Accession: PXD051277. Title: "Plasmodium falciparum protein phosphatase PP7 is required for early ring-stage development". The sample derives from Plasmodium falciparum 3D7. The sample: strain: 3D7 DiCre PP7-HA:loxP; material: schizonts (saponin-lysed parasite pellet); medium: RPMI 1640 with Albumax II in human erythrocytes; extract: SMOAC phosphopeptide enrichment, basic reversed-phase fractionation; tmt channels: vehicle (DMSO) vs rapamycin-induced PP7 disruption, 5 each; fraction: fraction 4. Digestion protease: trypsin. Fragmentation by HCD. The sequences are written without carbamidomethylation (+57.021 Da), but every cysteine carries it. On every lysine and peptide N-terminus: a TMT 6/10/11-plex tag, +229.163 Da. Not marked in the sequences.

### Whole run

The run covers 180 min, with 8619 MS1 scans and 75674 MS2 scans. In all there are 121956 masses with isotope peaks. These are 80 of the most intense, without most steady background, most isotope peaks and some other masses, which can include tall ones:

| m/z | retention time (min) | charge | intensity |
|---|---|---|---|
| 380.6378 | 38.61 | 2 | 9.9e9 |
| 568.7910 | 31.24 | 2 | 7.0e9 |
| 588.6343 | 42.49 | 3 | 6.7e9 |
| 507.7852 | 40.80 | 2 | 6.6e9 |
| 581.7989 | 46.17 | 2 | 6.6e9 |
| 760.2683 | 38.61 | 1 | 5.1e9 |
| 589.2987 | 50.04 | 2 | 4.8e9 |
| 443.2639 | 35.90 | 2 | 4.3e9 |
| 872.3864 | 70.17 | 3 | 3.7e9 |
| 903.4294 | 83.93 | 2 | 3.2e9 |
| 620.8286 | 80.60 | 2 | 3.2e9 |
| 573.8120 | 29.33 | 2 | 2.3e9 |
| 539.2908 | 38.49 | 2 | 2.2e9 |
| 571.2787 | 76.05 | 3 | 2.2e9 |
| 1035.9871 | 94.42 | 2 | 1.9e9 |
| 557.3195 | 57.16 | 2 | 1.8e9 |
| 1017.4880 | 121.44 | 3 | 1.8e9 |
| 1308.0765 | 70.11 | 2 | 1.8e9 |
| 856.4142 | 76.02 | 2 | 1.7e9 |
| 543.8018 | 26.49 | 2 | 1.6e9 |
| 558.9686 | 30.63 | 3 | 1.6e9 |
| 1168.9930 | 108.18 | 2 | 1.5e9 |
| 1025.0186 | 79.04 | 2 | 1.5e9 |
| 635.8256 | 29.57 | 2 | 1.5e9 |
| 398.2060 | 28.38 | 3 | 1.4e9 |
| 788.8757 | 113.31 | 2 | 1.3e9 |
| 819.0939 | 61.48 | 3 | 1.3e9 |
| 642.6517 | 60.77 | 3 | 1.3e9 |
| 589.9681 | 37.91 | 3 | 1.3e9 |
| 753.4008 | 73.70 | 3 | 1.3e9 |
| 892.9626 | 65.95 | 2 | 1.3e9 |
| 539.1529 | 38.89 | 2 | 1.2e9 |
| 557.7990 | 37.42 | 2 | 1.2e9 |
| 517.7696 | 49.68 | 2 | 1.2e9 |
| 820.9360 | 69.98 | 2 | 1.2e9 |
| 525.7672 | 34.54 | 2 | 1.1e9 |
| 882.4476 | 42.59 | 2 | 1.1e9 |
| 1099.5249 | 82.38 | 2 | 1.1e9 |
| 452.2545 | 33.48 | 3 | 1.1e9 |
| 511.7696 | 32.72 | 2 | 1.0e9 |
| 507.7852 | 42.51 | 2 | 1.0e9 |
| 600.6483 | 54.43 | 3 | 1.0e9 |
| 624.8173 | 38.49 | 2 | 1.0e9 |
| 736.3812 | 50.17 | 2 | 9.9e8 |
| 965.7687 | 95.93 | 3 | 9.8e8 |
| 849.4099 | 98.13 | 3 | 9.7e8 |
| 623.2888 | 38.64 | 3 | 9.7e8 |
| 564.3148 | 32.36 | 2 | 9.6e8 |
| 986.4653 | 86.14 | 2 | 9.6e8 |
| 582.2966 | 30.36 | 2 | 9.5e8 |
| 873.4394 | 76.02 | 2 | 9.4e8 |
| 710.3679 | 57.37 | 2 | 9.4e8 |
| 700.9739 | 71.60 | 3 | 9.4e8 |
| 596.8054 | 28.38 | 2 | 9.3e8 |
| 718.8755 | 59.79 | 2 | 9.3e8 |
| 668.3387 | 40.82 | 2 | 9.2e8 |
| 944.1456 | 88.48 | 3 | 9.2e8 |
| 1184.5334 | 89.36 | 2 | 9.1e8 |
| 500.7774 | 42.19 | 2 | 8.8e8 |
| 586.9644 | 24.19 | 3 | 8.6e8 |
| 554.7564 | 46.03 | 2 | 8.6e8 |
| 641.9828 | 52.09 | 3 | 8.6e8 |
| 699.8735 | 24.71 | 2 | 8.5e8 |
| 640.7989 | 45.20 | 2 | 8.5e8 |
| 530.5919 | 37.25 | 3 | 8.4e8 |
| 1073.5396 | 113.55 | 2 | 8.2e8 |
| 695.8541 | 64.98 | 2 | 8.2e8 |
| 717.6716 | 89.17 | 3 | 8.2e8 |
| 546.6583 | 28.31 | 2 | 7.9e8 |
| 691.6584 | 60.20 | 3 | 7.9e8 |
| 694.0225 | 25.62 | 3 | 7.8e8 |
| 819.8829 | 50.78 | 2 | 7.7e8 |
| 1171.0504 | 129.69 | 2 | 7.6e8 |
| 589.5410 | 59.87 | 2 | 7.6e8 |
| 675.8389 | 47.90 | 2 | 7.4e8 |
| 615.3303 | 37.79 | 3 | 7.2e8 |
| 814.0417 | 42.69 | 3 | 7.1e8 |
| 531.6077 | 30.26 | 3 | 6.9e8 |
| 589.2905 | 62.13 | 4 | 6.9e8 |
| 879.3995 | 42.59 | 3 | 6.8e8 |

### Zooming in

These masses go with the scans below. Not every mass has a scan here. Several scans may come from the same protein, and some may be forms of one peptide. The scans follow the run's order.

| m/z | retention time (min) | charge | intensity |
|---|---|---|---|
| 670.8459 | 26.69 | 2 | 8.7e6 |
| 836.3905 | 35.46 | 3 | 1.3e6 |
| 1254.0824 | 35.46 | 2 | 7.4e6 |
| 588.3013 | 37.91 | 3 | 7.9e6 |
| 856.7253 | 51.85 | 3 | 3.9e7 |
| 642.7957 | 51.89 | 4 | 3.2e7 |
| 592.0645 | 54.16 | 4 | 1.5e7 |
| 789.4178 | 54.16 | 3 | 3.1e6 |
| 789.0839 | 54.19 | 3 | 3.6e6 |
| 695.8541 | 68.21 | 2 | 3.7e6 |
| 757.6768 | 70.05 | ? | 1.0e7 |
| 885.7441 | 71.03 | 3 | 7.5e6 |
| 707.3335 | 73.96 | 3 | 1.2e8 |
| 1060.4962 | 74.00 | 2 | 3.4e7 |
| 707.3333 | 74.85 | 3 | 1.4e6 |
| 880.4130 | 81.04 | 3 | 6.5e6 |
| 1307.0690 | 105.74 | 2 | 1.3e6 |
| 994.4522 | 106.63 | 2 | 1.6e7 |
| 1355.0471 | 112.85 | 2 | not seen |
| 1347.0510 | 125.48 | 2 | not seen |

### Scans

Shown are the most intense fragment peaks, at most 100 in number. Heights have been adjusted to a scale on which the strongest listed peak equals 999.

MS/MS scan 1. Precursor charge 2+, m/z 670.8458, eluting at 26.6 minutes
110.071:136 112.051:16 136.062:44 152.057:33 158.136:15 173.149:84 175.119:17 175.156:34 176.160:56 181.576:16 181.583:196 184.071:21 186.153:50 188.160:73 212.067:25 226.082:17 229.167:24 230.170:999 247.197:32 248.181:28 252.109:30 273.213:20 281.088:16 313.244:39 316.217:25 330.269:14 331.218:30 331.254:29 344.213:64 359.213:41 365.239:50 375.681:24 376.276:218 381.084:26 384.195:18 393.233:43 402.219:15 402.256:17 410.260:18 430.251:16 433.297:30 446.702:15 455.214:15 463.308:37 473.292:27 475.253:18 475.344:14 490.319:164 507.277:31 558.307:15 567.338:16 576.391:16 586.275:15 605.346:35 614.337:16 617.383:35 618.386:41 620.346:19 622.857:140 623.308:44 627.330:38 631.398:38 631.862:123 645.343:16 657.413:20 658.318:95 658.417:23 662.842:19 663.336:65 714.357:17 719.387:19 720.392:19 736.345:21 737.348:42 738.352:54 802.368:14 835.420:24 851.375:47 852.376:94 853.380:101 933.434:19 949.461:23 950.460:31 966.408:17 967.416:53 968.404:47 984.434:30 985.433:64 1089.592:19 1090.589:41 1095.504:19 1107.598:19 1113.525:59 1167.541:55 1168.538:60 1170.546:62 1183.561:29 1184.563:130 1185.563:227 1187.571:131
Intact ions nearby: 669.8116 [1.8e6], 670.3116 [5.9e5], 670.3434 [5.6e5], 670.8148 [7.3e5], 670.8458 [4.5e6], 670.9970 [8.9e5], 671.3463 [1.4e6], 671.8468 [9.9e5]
Possible sequences:
1. NYDNDNK [0.80]
2. YNNDDNK [0.05]
Ions assigned for the first candidate: intact tag = 230.170, a1 = 316.217, b1 = 344.213, y1 = 376.276, y2-NH3 = 473.292, y2 = 490.319, b2 = 507.277, y3 = 605.346, y4 = 719.387, b4 = 736.345, b5 = 851.375

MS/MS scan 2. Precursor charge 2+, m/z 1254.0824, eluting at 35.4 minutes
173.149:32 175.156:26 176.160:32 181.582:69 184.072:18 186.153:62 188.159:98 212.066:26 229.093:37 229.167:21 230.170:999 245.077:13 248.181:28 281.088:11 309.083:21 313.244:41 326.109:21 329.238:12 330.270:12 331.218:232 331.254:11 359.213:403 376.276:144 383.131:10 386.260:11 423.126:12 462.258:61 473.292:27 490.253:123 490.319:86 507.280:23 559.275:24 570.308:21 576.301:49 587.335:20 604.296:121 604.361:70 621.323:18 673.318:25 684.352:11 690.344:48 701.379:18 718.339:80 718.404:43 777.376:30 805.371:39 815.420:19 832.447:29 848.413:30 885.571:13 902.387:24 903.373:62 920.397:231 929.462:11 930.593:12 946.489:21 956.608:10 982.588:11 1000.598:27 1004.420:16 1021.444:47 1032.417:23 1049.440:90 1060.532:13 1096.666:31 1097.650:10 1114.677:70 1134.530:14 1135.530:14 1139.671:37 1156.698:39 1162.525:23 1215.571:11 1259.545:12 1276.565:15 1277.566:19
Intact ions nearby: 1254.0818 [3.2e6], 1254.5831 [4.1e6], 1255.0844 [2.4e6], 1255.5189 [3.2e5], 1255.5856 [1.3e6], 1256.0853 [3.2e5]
Possible sequences:
1. EMNNSDELNGNNNNNNNK [0.99]
Ions assigned: internal NN = 229.093, intact tag = 230.170, internal DE = 245.077, a1 = 331.218, b1 = 359.213, y1 = 376.276, a2 = 462.258, y2-NH3 = 473.292, b2 = 490.253, y2 = 490.319, a3 = 576.301, y3-NH3 = 587.335, b3 = 604.296, y3 = 604.361, y10(2+) = 673.318, a4 = 690.344, y4-NH3 = 701.379, b4 = 718.339, y4 = 718.404, a5 = 777.376, b5 = 805.371, y5-NH3 = 815.420, y5 = 832.447, b6-H2O = 902.387, b6-NH3 = 903.373, b6 = 920.397, y6-NH3 = 929.462, y6 = 946.489, a7 = 1021.444, b7-NH3 = 1032.417, b7 = 1049.440, y7 = 1060.532, a8 = 1134.530, a8 13C = 1135.530, b8 = 1162.525, b9-NH3 = 1259.545, b9 = 1276.565, b9 13C = 1277.566

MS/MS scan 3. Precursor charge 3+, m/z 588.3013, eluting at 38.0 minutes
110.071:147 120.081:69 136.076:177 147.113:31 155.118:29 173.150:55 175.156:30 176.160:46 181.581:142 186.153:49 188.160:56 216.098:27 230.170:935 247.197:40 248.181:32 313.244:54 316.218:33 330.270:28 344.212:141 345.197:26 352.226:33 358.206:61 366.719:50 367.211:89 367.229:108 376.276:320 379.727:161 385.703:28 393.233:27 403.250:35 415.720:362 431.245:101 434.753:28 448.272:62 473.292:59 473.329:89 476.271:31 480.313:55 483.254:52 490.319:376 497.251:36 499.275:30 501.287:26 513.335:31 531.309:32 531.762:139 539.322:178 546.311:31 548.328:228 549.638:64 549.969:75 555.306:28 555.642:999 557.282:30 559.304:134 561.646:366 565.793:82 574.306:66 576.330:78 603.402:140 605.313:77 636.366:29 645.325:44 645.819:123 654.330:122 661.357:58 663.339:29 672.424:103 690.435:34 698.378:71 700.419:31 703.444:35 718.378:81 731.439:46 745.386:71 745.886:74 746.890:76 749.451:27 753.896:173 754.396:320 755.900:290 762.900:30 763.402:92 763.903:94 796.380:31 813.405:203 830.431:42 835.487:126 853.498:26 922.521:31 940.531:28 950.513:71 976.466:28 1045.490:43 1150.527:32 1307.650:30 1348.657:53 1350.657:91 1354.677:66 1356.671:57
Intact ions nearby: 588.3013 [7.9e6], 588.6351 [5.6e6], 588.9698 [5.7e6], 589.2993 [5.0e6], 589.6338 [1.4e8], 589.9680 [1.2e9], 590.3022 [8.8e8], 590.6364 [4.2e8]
Possible sequences:
1. NSQRDYS[Phospho]LNK [0.99]
Ions assigned: immonium Y = 136.076, intact tag = 230.170, a1 = 316.218, b1 = 344.212, b4(2+) = 358.206, y1 = 376.276, y4(2+) = 385.703, a2 = 403.250, b5(2+) = 415.720, b2 = 431.245, y2-NH3 = 473.292, y2 = 490.319, b6(2+) = 497.251, a3 = 531.309, b7-H3PO4(2+) = 531.762, prec-H3PO4(3+) = 555.642, b3 = 559.304, y3 = 603.402, b9-H3PO4(2+) = 645.325, y9-H3PO4(2+) = 661.357, y4-H3PO4 = 672.424, b4-NH3 = 698.378, b5-NH3 = 813.405, b5 = 830.431, y5-H3PO4 = 835.487, y6-H3PO4 = 950.513, b6-NH3 = 976.466

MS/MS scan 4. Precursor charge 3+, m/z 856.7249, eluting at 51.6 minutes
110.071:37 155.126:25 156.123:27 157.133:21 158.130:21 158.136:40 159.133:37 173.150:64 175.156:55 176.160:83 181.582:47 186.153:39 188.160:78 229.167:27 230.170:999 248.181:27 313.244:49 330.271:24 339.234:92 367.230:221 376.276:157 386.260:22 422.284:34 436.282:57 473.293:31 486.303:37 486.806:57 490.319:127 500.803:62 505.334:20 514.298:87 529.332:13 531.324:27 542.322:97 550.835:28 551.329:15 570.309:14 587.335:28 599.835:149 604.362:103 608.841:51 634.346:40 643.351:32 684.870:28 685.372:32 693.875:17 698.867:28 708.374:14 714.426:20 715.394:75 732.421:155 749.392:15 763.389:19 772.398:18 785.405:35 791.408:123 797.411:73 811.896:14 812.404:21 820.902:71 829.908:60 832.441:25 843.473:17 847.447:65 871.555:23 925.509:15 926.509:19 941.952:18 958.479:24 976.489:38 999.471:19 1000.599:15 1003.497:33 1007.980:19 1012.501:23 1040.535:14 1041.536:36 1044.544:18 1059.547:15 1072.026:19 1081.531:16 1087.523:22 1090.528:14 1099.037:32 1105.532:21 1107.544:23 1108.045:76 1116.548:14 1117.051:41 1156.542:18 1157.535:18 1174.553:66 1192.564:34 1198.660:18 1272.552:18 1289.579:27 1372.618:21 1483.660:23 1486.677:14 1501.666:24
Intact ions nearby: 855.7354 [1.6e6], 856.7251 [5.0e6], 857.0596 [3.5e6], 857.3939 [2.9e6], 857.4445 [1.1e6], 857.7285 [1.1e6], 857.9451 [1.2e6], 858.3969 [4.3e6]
Possible sequences:
1. HFKET[Phospho]DS[Phospho]EEDQNNK [0.99]
Ions assigned: immonium H = 110.071, intact tag = 230.170, a1 = 339.234, b1 = 367.230, y1 = 376.276, b3(2+) = 436.282, y2-NH3 = 473.293, a2 = 486.303, y2 = 490.319, b4(2+) = 500.803, b2 = 514.298, b5-H3PO4(2+) = 542.322, y3-NH3 = 587.335, b6-H3PO4(2+) = 599.835, y3 = 604.362, y4-NH3 = 715.394, y4 = 732.421, y5 = 847.447, b3 = 871.555, y6-H2O = 958.479, y6 = 976.489, b4 = 1000.599, y7-H2O = 1087.523, y7 = 1105.532, y8-H3PO4 = 1174.553, b6-H3PO4 = 1198.660, y9-H3PO4 = 1289.579

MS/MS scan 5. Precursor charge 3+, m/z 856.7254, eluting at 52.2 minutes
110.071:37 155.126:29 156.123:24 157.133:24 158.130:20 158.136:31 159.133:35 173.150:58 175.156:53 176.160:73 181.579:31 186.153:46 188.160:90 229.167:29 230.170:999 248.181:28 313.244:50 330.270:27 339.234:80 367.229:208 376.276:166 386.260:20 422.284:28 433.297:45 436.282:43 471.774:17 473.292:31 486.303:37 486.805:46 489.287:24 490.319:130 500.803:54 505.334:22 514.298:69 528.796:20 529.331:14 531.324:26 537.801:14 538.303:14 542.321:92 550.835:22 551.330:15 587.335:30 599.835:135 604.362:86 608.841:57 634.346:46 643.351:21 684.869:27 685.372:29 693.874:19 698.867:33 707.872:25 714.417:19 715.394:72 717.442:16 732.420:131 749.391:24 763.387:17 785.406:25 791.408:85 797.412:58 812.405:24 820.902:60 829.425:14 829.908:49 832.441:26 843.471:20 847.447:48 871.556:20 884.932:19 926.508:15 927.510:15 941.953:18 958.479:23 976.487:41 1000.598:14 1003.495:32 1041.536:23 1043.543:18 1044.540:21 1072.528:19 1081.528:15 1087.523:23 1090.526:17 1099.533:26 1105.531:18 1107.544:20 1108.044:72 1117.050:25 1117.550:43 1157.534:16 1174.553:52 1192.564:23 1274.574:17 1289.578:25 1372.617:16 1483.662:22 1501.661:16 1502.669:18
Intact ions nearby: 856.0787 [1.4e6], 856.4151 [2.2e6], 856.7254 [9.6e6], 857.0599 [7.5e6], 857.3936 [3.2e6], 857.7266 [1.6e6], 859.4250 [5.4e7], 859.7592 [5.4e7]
The same precursor as scan 4. The peaks in common include scan 4's b4(2+), y1, y2, y3, y4, y5, y6 and y7.
Possible sequences:
1. HFKET[Phospho]DS[Phospho]EEDQNNK [0.99]
Ions assigned: immonium H = 110.071, intact tag = 230.170, a1 = 339.234, b1 = 367.229, y1 = 376.276, b3(2+) = 436.282, y2-NH3 = 473.292, a2 = 486.303, y2 = 490.319, b4(2+) = 500.803, b2 = 514.298, b5-H3PO4(2+) = 542.321, y3-NH3 = 587.335, b6-H3PO4(2+) = 599.835, y3 = 604.362, y4-NH3 = 715.394, y4 = 732.420, y5 = 847.447, b3 = 871.556, y6-H2O = 958.479, y6 = 976.487, b4 = 1000.598, y7-H2O = 1087.523, y7 = 1105.531, y8-H3PO4 = 1174.553, y9-H3PO4 = 1289.578

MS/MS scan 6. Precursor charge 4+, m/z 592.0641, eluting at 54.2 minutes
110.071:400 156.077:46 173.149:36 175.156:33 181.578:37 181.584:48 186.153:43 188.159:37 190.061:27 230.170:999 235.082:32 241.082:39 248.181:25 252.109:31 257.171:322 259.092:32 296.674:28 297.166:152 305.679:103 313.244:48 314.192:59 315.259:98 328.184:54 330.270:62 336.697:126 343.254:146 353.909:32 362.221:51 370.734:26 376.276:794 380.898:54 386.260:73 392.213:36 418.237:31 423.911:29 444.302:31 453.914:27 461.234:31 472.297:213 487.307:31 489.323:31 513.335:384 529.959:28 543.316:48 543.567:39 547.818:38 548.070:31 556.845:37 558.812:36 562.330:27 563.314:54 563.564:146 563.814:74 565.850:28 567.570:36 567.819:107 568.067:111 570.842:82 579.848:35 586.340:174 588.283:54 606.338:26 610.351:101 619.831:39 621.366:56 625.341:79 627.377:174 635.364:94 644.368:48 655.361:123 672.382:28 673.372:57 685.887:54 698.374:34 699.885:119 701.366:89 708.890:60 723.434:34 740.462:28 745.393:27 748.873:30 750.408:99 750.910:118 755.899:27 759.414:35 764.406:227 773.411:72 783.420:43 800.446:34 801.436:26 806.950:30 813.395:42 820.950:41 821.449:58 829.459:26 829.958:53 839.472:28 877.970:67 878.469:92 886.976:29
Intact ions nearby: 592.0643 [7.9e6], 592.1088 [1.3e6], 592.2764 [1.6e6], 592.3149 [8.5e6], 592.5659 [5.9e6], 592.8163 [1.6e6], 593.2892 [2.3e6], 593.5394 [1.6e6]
Possible sequences:
1. IENS[Phospho]QKEEELNHK [0.99]
Ions assigned: immonium H = 110.071, intact tag = 230.170, internal EE-H2O = 241.082, internal NH = 252.109, y2(2+) = 257.171, internal EE = 259.092, y3-NH3(2+) = 305.679, y3(2+) = 314.192, a1 = 315.259, b1 = 343.254, y4-NH3(2+) = 362.221, y4(2+) = 370.734, y1 = 376.276, a2 = 444.302, b2 = 472.297, internal KE = 487.307, y2 = 513.335, prec-H3PO4(4+) = 567.570, b6-H3PO4(2+) = 570.842, b3 = 586.340, y3-NH3 = 610.351, b6(2+) = 619.831, y3 = 627.377, b7-H3PO4(2+) = 635.364, b4-H3PO4 = 655.361, b8-H3PO4(2+) = 699.885, y4-NH3 = 723.434, y4 = 740.462, internal KEEE = 745.393, b8(2+) = 748.873, b9-H3PO4(2+) = 764.406, b5-H3PO4 = 783.420, y9(2+) = 806.950, b9(2+) = 813.395, b10-H3PO4(2+) = 820.950, b10-H3PO4(2+) 13C = 821.449, b11-H3PO4(2+) = 877.970, b11-H3PO4(2+) 13C = 878.469

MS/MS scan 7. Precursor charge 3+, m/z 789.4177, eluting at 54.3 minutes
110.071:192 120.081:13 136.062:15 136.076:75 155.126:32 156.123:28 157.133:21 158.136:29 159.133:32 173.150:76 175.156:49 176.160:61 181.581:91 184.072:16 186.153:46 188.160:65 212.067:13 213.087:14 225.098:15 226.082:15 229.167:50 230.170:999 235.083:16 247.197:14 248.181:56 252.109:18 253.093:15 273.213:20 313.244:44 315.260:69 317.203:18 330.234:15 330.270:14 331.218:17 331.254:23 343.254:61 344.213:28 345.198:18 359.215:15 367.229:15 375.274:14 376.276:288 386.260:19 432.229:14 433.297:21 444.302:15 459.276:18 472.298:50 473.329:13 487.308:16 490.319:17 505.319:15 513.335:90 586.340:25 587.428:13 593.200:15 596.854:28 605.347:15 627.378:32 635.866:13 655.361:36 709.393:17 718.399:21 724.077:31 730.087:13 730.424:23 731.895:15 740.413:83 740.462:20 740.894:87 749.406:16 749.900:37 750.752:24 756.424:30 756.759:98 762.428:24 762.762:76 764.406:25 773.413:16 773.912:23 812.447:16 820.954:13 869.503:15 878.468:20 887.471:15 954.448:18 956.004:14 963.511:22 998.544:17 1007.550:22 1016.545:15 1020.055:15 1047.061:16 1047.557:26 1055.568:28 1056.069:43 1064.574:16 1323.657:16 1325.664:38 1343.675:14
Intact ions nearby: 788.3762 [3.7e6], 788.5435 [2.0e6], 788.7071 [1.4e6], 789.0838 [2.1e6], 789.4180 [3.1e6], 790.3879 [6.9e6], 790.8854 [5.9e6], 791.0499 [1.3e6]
Possible sequences:
1. IENS[Phospho]QKEEELNHK at M+1 [0.99]
Ions assigned: immonium H = 110.071, intact tag = 230.170, a1 = 315.260, b1 = 343.254, y1 = 376.276, a2 = 444.302, b2 = 472.298, y2 = 513.335, b3 = 586.340, y3 = 627.378, b4-H3PO4 = 655.361, y4 = 740.462, prec-H3PO4(3+) = 756.424, prec-H3PO4(3+) 13C = 756.759, b9-H3PO4(2+) = 764.406, b10-H3PO4(2+) = 820.954, y5 = 869.503, y6 = 998.544

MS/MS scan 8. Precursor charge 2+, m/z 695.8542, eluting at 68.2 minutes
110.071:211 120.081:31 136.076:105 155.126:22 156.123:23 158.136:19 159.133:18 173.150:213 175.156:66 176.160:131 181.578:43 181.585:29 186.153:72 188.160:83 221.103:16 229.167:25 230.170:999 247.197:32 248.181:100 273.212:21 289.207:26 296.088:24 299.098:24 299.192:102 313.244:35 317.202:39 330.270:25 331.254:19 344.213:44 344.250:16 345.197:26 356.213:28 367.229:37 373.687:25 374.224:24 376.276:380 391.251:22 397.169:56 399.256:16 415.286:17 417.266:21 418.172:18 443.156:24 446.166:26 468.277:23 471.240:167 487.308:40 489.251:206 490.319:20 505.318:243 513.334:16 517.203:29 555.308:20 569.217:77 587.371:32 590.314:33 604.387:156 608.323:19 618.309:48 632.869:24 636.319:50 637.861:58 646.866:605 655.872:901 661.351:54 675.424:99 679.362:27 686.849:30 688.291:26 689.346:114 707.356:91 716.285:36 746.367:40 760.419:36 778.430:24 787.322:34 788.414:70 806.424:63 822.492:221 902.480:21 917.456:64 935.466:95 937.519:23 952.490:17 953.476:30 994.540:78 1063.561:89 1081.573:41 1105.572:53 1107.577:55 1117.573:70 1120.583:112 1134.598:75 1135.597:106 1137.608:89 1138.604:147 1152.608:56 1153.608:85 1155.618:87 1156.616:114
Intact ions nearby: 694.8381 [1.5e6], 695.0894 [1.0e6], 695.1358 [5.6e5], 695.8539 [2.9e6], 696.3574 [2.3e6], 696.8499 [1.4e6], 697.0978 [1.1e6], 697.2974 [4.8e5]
Possible sequences:
1. S[Phospho]GDFAVEK [0.99]
Ions assigned: immonium F = 120.081, intact tag = 230.170, b2-H3PO4 = 356.213, y1 = 376.276, b1 = 397.169, b3-H3PO4 = 471.240, y2-H2O = 487.308, y2 = 505.318, b3 = 569.217, y3 = 604.387, b4-H3PO4 = 618.309, prec-H3PO4(2+) = 646.866, y4 = 675.424, prec-H2O(2+) = 686.849, a4 = 688.291, b5-H3PO4 = 689.346, b4 = 716.285, b5 = 787.322, b6-H3PO4 = 788.414, y5 = 822.492, b7-H3PO4 = 917.456, y6 = 937.519, y7 = 994.540

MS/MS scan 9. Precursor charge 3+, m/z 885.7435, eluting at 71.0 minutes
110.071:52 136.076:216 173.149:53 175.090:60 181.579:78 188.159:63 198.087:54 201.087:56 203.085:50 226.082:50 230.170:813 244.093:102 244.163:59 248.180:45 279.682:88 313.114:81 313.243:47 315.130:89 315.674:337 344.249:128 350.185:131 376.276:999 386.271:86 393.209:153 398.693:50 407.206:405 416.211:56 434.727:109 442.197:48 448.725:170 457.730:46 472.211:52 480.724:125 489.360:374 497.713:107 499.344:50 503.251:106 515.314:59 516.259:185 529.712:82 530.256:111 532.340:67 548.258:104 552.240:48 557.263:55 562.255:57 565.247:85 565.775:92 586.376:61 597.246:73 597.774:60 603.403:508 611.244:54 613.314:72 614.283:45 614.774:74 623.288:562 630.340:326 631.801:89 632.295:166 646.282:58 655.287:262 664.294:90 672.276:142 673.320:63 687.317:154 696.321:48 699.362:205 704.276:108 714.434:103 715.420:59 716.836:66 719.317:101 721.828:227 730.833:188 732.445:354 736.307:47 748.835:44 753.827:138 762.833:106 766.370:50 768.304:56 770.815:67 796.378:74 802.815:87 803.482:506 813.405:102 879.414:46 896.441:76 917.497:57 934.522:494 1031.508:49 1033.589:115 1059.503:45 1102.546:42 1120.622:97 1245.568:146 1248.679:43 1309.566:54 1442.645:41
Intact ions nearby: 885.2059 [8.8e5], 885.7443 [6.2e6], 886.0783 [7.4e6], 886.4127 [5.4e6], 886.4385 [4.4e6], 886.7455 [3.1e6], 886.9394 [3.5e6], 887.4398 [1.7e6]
Possible sequences:
1. REDS[Phospho]NM[Oxidation]YADQSVMAENIK [0.99]
Ions assigned: immonium Y = 136.076, internal MA-CO = 175.090, internal AE = 201.087, internal MA = 203.085, intact tag = 230.170, internal DQ = 244.093, internal ADQ = 315.130, b3(2+) = 315.674, b4-H3PO4(2+) = 350.185, y1 = 376.276, b1 = 386.271, b5-H3PO4(2+) = 407.206, b6-H3PO4(2+) = 480.724, y2 = 489.360, b2 = 515.314, b6(2+) = 529.712, b7-H3PO4(2+) = 562.255, y3-NH3 = 586.376, b8-H3PO4(2+) = 597.774, y3 = 603.403, b7(2+) = 611.244, b3-NH3 = 613.314, b3 = 630.340, b9-H3PO4(2+) = 655.287, b4-H3PO4 = 699.362, b9(2+) = 704.276, y4-H2O = 714.434, y4-NH3 = 715.420, b10-H3PO4(2+) = 719.317, y4 = 732.445, b11-H3PO4(2+) = 762.833, b10(2+) = 768.304, b11-H2O(2+) = 802.815, y5 = 803.482, b5-H3PO4 = 813.405, y6-NH3 = 917.497, y6 = 934.522, y7 = 1033.589, y8 = 1120.622, y9 = 1248.679, b9-H3PO4 = 1309.566

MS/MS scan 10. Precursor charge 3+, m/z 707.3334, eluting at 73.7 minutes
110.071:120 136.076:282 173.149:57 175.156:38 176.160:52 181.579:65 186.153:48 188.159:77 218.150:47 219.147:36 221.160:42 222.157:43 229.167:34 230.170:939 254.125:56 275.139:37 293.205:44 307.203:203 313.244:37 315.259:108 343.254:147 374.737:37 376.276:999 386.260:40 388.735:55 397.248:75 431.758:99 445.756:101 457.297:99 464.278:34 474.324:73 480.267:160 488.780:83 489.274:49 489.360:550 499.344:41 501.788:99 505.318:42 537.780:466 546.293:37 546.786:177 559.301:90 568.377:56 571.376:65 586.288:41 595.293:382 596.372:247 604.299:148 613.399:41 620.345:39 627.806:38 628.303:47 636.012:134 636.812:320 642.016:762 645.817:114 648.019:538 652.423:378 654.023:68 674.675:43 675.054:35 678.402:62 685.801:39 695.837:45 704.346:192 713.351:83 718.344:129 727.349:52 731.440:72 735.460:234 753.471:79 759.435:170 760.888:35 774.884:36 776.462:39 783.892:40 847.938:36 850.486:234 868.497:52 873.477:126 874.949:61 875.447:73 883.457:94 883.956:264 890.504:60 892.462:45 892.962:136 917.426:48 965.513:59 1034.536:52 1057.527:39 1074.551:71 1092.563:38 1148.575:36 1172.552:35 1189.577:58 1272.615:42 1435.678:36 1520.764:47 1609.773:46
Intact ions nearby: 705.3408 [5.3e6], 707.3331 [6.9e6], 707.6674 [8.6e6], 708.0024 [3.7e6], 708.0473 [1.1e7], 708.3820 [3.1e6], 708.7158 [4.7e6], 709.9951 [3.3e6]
Possible sequences:
1. INRYNS[Phospho]DDT[Phospho]YIK [0.99]
Ions assigned: immonium Y = 136.076, intact tag = 230.170, b3(2+) = 307.203, a1 = 315.259, b1 = 343.254, y1 = 376.276, b4(2+) = 388.735, b5(2+) = 445.756, b2 = 457.297, b6-H3PO4(2+) = 480.267, y2 = 489.360, b7-H3PO4(2+) = 537.780, b8-H3PO4(2+) = 595.293, b3-NH3 = 596.372, b3 = 613.399, y3 = 652.423, prec-H3PO4(3+) = 674.675, b9-H3PO4(2+) = 685.801, y4-H3PO4 = 735.460, b4-NH3 = 759.435, b4 = 776.462, y5-H3PO4 = 850.486, b5-NH3 = 873.477, b5 = 890.504, y6-H3PO4 = 965.513, b7-H3PO4 = 1074.551, b8-H3PO4 = 1189.577

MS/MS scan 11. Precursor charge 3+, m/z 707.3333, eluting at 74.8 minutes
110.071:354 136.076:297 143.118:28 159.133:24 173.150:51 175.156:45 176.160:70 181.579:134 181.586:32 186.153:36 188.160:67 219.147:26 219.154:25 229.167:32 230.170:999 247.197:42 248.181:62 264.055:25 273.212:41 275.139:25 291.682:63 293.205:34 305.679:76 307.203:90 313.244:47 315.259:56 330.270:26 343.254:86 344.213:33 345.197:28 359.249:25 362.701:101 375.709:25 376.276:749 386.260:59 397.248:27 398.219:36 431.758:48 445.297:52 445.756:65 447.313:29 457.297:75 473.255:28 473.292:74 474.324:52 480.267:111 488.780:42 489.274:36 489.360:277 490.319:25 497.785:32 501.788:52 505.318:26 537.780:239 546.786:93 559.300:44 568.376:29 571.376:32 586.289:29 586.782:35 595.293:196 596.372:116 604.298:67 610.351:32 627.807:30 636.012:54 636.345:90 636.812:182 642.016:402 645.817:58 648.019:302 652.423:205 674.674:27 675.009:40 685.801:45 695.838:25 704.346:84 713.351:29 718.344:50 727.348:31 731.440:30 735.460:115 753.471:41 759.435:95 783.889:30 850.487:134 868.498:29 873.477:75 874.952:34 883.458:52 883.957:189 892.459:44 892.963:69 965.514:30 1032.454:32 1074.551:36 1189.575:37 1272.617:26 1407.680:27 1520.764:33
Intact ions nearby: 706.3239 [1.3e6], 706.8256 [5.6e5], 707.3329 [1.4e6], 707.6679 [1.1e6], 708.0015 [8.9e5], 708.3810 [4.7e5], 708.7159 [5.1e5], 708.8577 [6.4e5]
The same precursor as scan 10. Shared peaks include that scan's b1, b2, b3(2+), b5(2+), y1, y2 and y3.
Possible sequences:
1. INRYNS[Phospho]DDT[Phospho]YIK [0.99]
Ions assigned: immonium Y = 136.076, intact tag = 230.170, b3(2+) = 307.203, a1 = 315.259, b1 = 343.254, y1-NH3 = 359.249, y1 = 376.276, b5(2+) = 445.756, b2 = 457.297, b6-H3PO4(2+) = 480.267, y2 = 489.360, b7-H3PO4(2+) = 537.780, b8-H3PO4(2+) = 595.293, b3-NH3 = 596.372, y3 = 652.423, prec-H3PO4(3+) = 674.674, prec-H3PO4(3+) 13C = 675.009, b9-H3PO4(2+) = 685.801, y4-H3PO4 = 735.460, b4-NH3 = 759.435, y5-H3PO4 = 850.487, b5-NH3 = 873.477, y6-H3PO4 = 965.514, b7-H3PO4 = 1074.551, b8-H3PO4 = 1189.575

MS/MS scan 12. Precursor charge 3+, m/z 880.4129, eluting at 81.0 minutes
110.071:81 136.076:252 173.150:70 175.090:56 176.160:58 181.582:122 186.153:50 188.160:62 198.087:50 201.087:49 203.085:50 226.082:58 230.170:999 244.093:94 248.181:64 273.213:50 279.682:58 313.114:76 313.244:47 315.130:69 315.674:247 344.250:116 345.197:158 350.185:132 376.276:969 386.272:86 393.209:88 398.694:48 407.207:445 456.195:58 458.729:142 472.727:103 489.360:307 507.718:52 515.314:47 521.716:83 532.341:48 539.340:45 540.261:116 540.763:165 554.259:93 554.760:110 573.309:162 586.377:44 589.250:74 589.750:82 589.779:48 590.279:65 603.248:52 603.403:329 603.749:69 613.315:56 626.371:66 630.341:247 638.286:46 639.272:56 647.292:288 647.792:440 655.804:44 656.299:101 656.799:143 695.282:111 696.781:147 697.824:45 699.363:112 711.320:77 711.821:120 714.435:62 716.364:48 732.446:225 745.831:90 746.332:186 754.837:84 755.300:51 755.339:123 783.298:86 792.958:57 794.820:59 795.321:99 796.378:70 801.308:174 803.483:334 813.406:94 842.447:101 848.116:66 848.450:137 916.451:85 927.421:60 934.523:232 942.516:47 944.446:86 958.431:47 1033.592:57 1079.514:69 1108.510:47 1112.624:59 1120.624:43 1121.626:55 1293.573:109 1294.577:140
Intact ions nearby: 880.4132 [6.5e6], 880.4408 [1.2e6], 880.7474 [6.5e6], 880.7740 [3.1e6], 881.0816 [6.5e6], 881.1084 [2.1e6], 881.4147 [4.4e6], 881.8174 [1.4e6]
Relative to scan 9, the neutral mass is about 15.99 Da lighter. Shared peaks include that scan's y1, y2, y3, y4, y5, y6, y7 and y8. Shifted by that mass, divided by the ion's charge: that scan's b6(2+) to 521.716, b7(2+) to 603.248.
Possible sequences:
1. REDS[Phospho]NMYADQSVMAENIK [0.99]
Ions assigned: immonium Y = 136.076, internal MA-CO = 175.090, internal AE = 201.087, internal MA = 203.085, intact tag = 230.170, internal DQ = 244.093, internal ADQ = 315.130, b3(2+) = 315.674, b4-H3PO4(2+) = 350.185, y1 = 376.276, b1 = 386.272, b5-H3PO4(2+) = 407.207, b5(2+) = 456.195, b6-H3PO4(2+) = 472.727, y2 = 489.360, b2 = 515.314, b6(2+) = 521.716, b7-H3PO4(2+) = 554.259, b7-H3PO4(2+) 13C = 554.760, y3-NH3 = 586.377, b8-H3PO4(2+) = 589.779, b8-H3PO4(2+) 13C = 590.279, b7(2+) = 603.248, y3 = 603.403, b7(2+) 13C = 603.749, b3-NH3 = 613.315, b3 = 630.341, b9-H3PO4(2+) = 647.292, b9-H3PO4(2+) 13C = 647.792, b4-H3PO4 = 699.363, b10-H3PO4(2+) = 711.320, b10-H3PO4(2+) 13C = 711.821, y4-H2O = 714.435, y4 = 732.446, b11-H3PO4(2+) = 754.837, b11-H3PO4(2+) 13C = 755.339, b11-H2O(2+) = 794.820, b11-H2O(2+) 13C = 795.321, y5 = 803.483, b5-H3PO4 = 813.406, y6 = 934.523, b6-H3PO4 = 944.446, y7 = 1033.592, y8 = 1120.624, y8 13C = 1121.626, b9-H3PO4 = 1293.573, b9-H3PO4 13C = 1294.577

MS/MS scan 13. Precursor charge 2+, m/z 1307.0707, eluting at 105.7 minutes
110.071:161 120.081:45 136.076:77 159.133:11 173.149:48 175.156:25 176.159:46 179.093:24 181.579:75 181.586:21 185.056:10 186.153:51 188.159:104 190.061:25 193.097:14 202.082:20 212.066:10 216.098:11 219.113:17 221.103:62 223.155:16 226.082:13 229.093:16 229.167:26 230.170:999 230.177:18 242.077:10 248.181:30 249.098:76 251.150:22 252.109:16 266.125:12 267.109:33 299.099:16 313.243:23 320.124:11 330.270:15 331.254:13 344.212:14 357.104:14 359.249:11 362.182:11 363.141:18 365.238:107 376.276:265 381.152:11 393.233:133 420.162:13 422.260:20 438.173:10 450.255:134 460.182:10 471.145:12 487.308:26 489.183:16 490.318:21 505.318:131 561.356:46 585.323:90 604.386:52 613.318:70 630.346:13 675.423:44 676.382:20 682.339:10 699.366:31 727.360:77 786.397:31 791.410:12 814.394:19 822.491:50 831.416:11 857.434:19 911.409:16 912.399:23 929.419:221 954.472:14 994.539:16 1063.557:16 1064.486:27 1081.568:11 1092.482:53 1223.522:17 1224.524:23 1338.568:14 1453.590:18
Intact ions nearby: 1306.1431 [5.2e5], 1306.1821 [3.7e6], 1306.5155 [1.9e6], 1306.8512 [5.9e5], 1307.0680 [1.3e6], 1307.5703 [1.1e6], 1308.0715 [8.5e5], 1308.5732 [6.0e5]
Against scan 8, the neutral mass is about 1222.43 Da heavier. Shared peaks include scan 8's y1, y2, y3, y4, y5 and y7.
Possible sequences:
1. YGYNSDYMNDS[Phospho]GDFAVEK [0.98]
Ions assigned: immonium F = 120.081, immonium Y = 136.076, internal NS = 202.082, internal FA = 219.113, intact tag = 230.170, internal GDF = 320.124, y1-NH3 = 359.249, a1 = 365.238, y1 = 376.276, b1 = 393.233, a2 = 422.260, b2 = 450.255, y2-H2O = 487.308, y2 = 505.318, a3 = 585.323, y3 = 604.386, b3 = 613.318, y4 = 675.423, a4 = 699.366, b4 = 727.360, a5 = 786.397, b5 = 814.394, y5 = 822.491, b6-H2O = 911.409, b6-NH3 = 912.399, b6 = 929.419, y7 = 994.539, y8-H3PO4 = 1063.557, a7 = 1064.486, b7 = 1092.482, b8 = 1223.522, b8 13C = 1224.524

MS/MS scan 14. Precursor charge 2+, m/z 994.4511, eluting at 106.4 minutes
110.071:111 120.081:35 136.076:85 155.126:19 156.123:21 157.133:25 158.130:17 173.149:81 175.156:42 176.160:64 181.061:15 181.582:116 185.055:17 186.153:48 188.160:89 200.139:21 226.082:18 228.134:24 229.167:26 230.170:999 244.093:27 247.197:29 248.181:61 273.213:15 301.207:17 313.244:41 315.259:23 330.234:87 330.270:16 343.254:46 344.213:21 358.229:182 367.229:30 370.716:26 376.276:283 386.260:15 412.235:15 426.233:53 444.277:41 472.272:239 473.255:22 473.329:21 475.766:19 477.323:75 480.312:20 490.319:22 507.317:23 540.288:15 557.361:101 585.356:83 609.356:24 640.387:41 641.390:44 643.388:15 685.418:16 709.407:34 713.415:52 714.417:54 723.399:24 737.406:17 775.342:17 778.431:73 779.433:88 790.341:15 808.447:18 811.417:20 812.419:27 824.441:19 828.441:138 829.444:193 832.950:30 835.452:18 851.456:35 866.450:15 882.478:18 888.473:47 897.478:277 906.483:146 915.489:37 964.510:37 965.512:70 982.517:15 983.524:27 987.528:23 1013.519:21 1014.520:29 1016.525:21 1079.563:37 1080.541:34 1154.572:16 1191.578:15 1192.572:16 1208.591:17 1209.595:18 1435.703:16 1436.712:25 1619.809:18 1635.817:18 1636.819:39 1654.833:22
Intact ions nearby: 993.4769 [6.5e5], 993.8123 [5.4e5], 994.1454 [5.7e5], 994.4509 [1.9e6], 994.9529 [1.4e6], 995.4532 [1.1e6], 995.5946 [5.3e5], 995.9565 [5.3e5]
Possible sequences:
1. QNIQDWS[Phospho]S[Phospho]YTK [0.99]
Ions assigned: immonium Y = 136.076, intact tag = 230.170, a1 = 330.234, b1 = 358.229, y1 = 376.276, a2 = 444.277, b2 = 472.272, y2 = 477.323, a3 = 557.361, b3 = 585.356, y3 = 640.387, a4 = 685.418, y4-H3PO4 = 709.407, b4 = 713.415, b5-NH3 = 811.417, b5 = 828.441, b6 = 1014.520

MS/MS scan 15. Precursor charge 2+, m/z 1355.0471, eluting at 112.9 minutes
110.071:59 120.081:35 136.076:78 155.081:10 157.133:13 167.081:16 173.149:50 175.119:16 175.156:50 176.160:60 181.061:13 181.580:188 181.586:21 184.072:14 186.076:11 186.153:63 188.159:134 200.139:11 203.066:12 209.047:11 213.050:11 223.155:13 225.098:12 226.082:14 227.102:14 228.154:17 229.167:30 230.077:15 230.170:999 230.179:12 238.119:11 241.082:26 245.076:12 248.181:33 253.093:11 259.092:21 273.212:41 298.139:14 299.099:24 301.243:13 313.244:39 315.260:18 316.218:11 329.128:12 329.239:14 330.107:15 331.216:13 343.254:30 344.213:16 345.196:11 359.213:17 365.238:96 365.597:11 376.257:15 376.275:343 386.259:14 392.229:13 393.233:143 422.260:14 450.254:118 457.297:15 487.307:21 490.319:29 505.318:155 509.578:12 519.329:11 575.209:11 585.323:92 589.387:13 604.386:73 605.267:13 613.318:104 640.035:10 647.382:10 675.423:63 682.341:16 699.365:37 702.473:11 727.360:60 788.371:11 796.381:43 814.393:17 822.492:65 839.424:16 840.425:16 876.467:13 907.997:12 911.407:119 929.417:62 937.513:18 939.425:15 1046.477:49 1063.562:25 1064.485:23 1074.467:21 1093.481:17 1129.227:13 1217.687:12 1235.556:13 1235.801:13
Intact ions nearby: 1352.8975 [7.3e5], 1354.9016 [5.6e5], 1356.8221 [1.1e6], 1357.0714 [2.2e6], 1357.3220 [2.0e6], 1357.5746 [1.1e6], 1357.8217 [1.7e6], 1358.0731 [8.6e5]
Compared with scan 13, the neutral mass is about 95.95 Da heavier. Recurring here: scan 13's b4, b5, b6, y1, y2, y3, y4 and y5.
Possible sequences:
1. YGYNSDY[Phospho]M[Oxidation]NDS[Phospho]GDFAVEK [0.90]
2. YGYNS[Phospho]DYM[Oxidation]NDS[Phospho]GDFAVEK [0.10]
Ions assigned for the first candidate: immonium F = 120.081, immonium Y = 136.076, intact tag = 230.170, a1 = 365.238, y1 = 376.275, b1 = 393.233, a2 = 422.260, b2 = 450.254, y2-H2O = 487.307, y2 = 505.318, a3 = 585.323, y3 = 604.386, b3 = 613.318, y4 = 675.423, a4 = 699.365, b4 = 727.360, b5-H2O = 796.381, b5 = 814.393, y5 = 822.492, b6-H2O = 911.407, b6 = 929.417, y6 = 937.513, y8-H3PO4 = 1063.562

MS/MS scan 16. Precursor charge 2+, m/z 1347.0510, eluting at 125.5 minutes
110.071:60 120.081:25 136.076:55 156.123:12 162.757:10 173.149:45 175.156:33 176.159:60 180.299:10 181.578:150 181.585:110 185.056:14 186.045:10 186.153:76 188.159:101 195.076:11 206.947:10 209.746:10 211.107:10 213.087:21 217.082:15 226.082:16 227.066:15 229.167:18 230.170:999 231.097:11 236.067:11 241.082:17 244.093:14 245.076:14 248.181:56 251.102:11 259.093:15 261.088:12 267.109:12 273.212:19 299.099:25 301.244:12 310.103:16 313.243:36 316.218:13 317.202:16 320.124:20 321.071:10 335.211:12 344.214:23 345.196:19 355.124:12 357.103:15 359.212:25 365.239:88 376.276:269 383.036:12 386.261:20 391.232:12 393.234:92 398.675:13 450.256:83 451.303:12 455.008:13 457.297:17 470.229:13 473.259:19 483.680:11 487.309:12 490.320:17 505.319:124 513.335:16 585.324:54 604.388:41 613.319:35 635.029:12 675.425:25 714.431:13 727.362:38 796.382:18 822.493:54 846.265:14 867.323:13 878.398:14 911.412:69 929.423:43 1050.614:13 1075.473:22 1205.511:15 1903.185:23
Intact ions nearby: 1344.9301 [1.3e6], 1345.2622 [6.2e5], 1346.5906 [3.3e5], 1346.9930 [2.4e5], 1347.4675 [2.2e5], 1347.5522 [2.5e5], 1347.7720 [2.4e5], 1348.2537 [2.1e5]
Against scan 13, the neutral mass is about 79.96 Da heavier. The peaks in common include that scan's b3, b4, b6, y1, y2, y3, y4 and y5.
Possible sequences:
1. YGYNSDY[Phospho]MNDS[Phospho]GDFAVEK [0.60]
2. YGYNS[Phospho]DYMNDS[Phospho]GDFAVEK [0.35]
Ions assigned for the first candidate: immonium F = 120.081, immonium Y = 136.076, intact tag = 230.170, internal GDF = 320.124, a1 = 365.239, y1 = 376.276, b1 = 393.234, b2 = 450.256, y2-H2O = 487.309, y2 = 505.319, a3 = 585.324, y3 = 604.388, b3 = 613.319, y4 = 675.425, b4 = 727.362, b5-H2O = 796.382, y5 = 822.493, b6-H2O = 911.412, b6 = 929.423

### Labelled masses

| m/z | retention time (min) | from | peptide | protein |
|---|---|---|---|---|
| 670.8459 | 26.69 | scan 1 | NYDNDNK (uncertain) | Ubiquitin carboxyl-terminal hydrolase 1, putative (Q8I296), if the peptide is right |
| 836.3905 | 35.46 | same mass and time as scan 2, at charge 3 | EMNNSDELNGNNNNNNNK | Ubiquitin carboxyl-terminal hydrolase 1, putative (Q8I296) |
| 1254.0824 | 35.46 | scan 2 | EMNNSDELNGNNNNNNNK | Ubiquitin carboxyl-terminal hydrolase 1, putative (Q8I296) |
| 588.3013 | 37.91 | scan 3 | NSQRDYS[Phospho]LNK | Ubiquitin carboxyl-terminal hydrolase 1, putative (Q8I296) |
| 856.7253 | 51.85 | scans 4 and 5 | HFKET[Phospho]DS[Phospho]EEDQNNK | Ubiquitin carboxyl-terminal hydrolase 1, putative (Q8I296) |
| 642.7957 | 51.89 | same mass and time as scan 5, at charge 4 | HFKET[Phospho]DS[Phospho]EEDQNNK | Ubiquitin carboxyl-terminal hydrolase 1, putative (Q8I296) |
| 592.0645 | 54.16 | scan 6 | IENS[Phospho]QKEEELNHK | Ubiquitin carboxyl-terminal hydrolase 1, putative (Q8I296) |
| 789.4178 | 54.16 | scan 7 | IENS[Phospho]QKEEELNHK at M+1 | Ubiquitin carboxyl-terminal hydrolase 1, putative (Q8I296) |
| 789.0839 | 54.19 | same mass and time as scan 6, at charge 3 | IENS[Phospho]QKEEELNHK | Ubiquitin carboxyl-terminal hydrolase 1, putative (Q8I296) |
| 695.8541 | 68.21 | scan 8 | S[Phospho]GDFAVEK | Ubiquitin carboxyl-terminal hydrolase 1, putative (Q8I296) |
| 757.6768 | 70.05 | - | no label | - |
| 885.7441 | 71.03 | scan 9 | REDS[Phospho]NM[Oxidation]YADQSVMAENIK | Ubiquitin carboxyl-terminal hydrolase 1, putative (Q8I296) |
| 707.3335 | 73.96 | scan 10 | INRYNS[Phospho]DDT[Phospho]YIK | Ubiquitin carboxyl-terminal hydrolase 1, putative (Q8I296) |
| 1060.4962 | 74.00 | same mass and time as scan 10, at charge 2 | INRYNS[Phospho]DDT[Phospho]YIK | Ubiquitin carboxyl-terminal hydrolase 1, putative (Q8I296) |
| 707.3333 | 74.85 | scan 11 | INRYNS[Phospho]DDT[Phospho]YIK | Ubiquitin carboxyl-terminal hydrolase 1, putative (Q8I296) |
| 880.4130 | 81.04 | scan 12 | REDS[Phospho]NMYADQSVMAENIK | Ubiquitin carboxyl-terminal hydrolase 1, putative (Q8I296) |
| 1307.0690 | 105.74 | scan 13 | YGYNSDYMNDS[Phospho]GDFAVEK | Ubiquitin carboxyl-terminal hydrolase 1, putative (Q8I296) |
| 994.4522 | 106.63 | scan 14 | QNIQDWS[Phospho]S[Phospho]YTK | Ubiquitin carboxyl-terminal hydrolase 1, putative (Q8I296) |
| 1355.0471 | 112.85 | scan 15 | YGYNSDY[Phospho]M[Oxidation]NDS[Phospho]GDFAVEK (site uncertain) | Ubiquitin carboxyl-terminal hydrolase 1, putative (Q8I296) |
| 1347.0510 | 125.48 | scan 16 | YGYNSDY[Phospho]MNDS[Phospho]GDFAVEK (site uncertain) | Ubiquitin carboxyl-terminal hydrolase 1, putative (Q8I296) |

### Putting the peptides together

- Scans 2, 3, 4, 5, 6, 7, 8, 9, 10, 11, 12, 13, 14, 15 and 16: 9 peptides of Ubiquitin carboxyl-terminal hydrolase 1, putative (PF3D7_0104300, Q8I296). These scans cover residues 1270-1287, 1380-1389, 1406-1419, 1465-1475, 1590-1602, 1667-1678, 1688-1705 and 1876-1893 of its 3499 residues. Scan 1 may belong here too.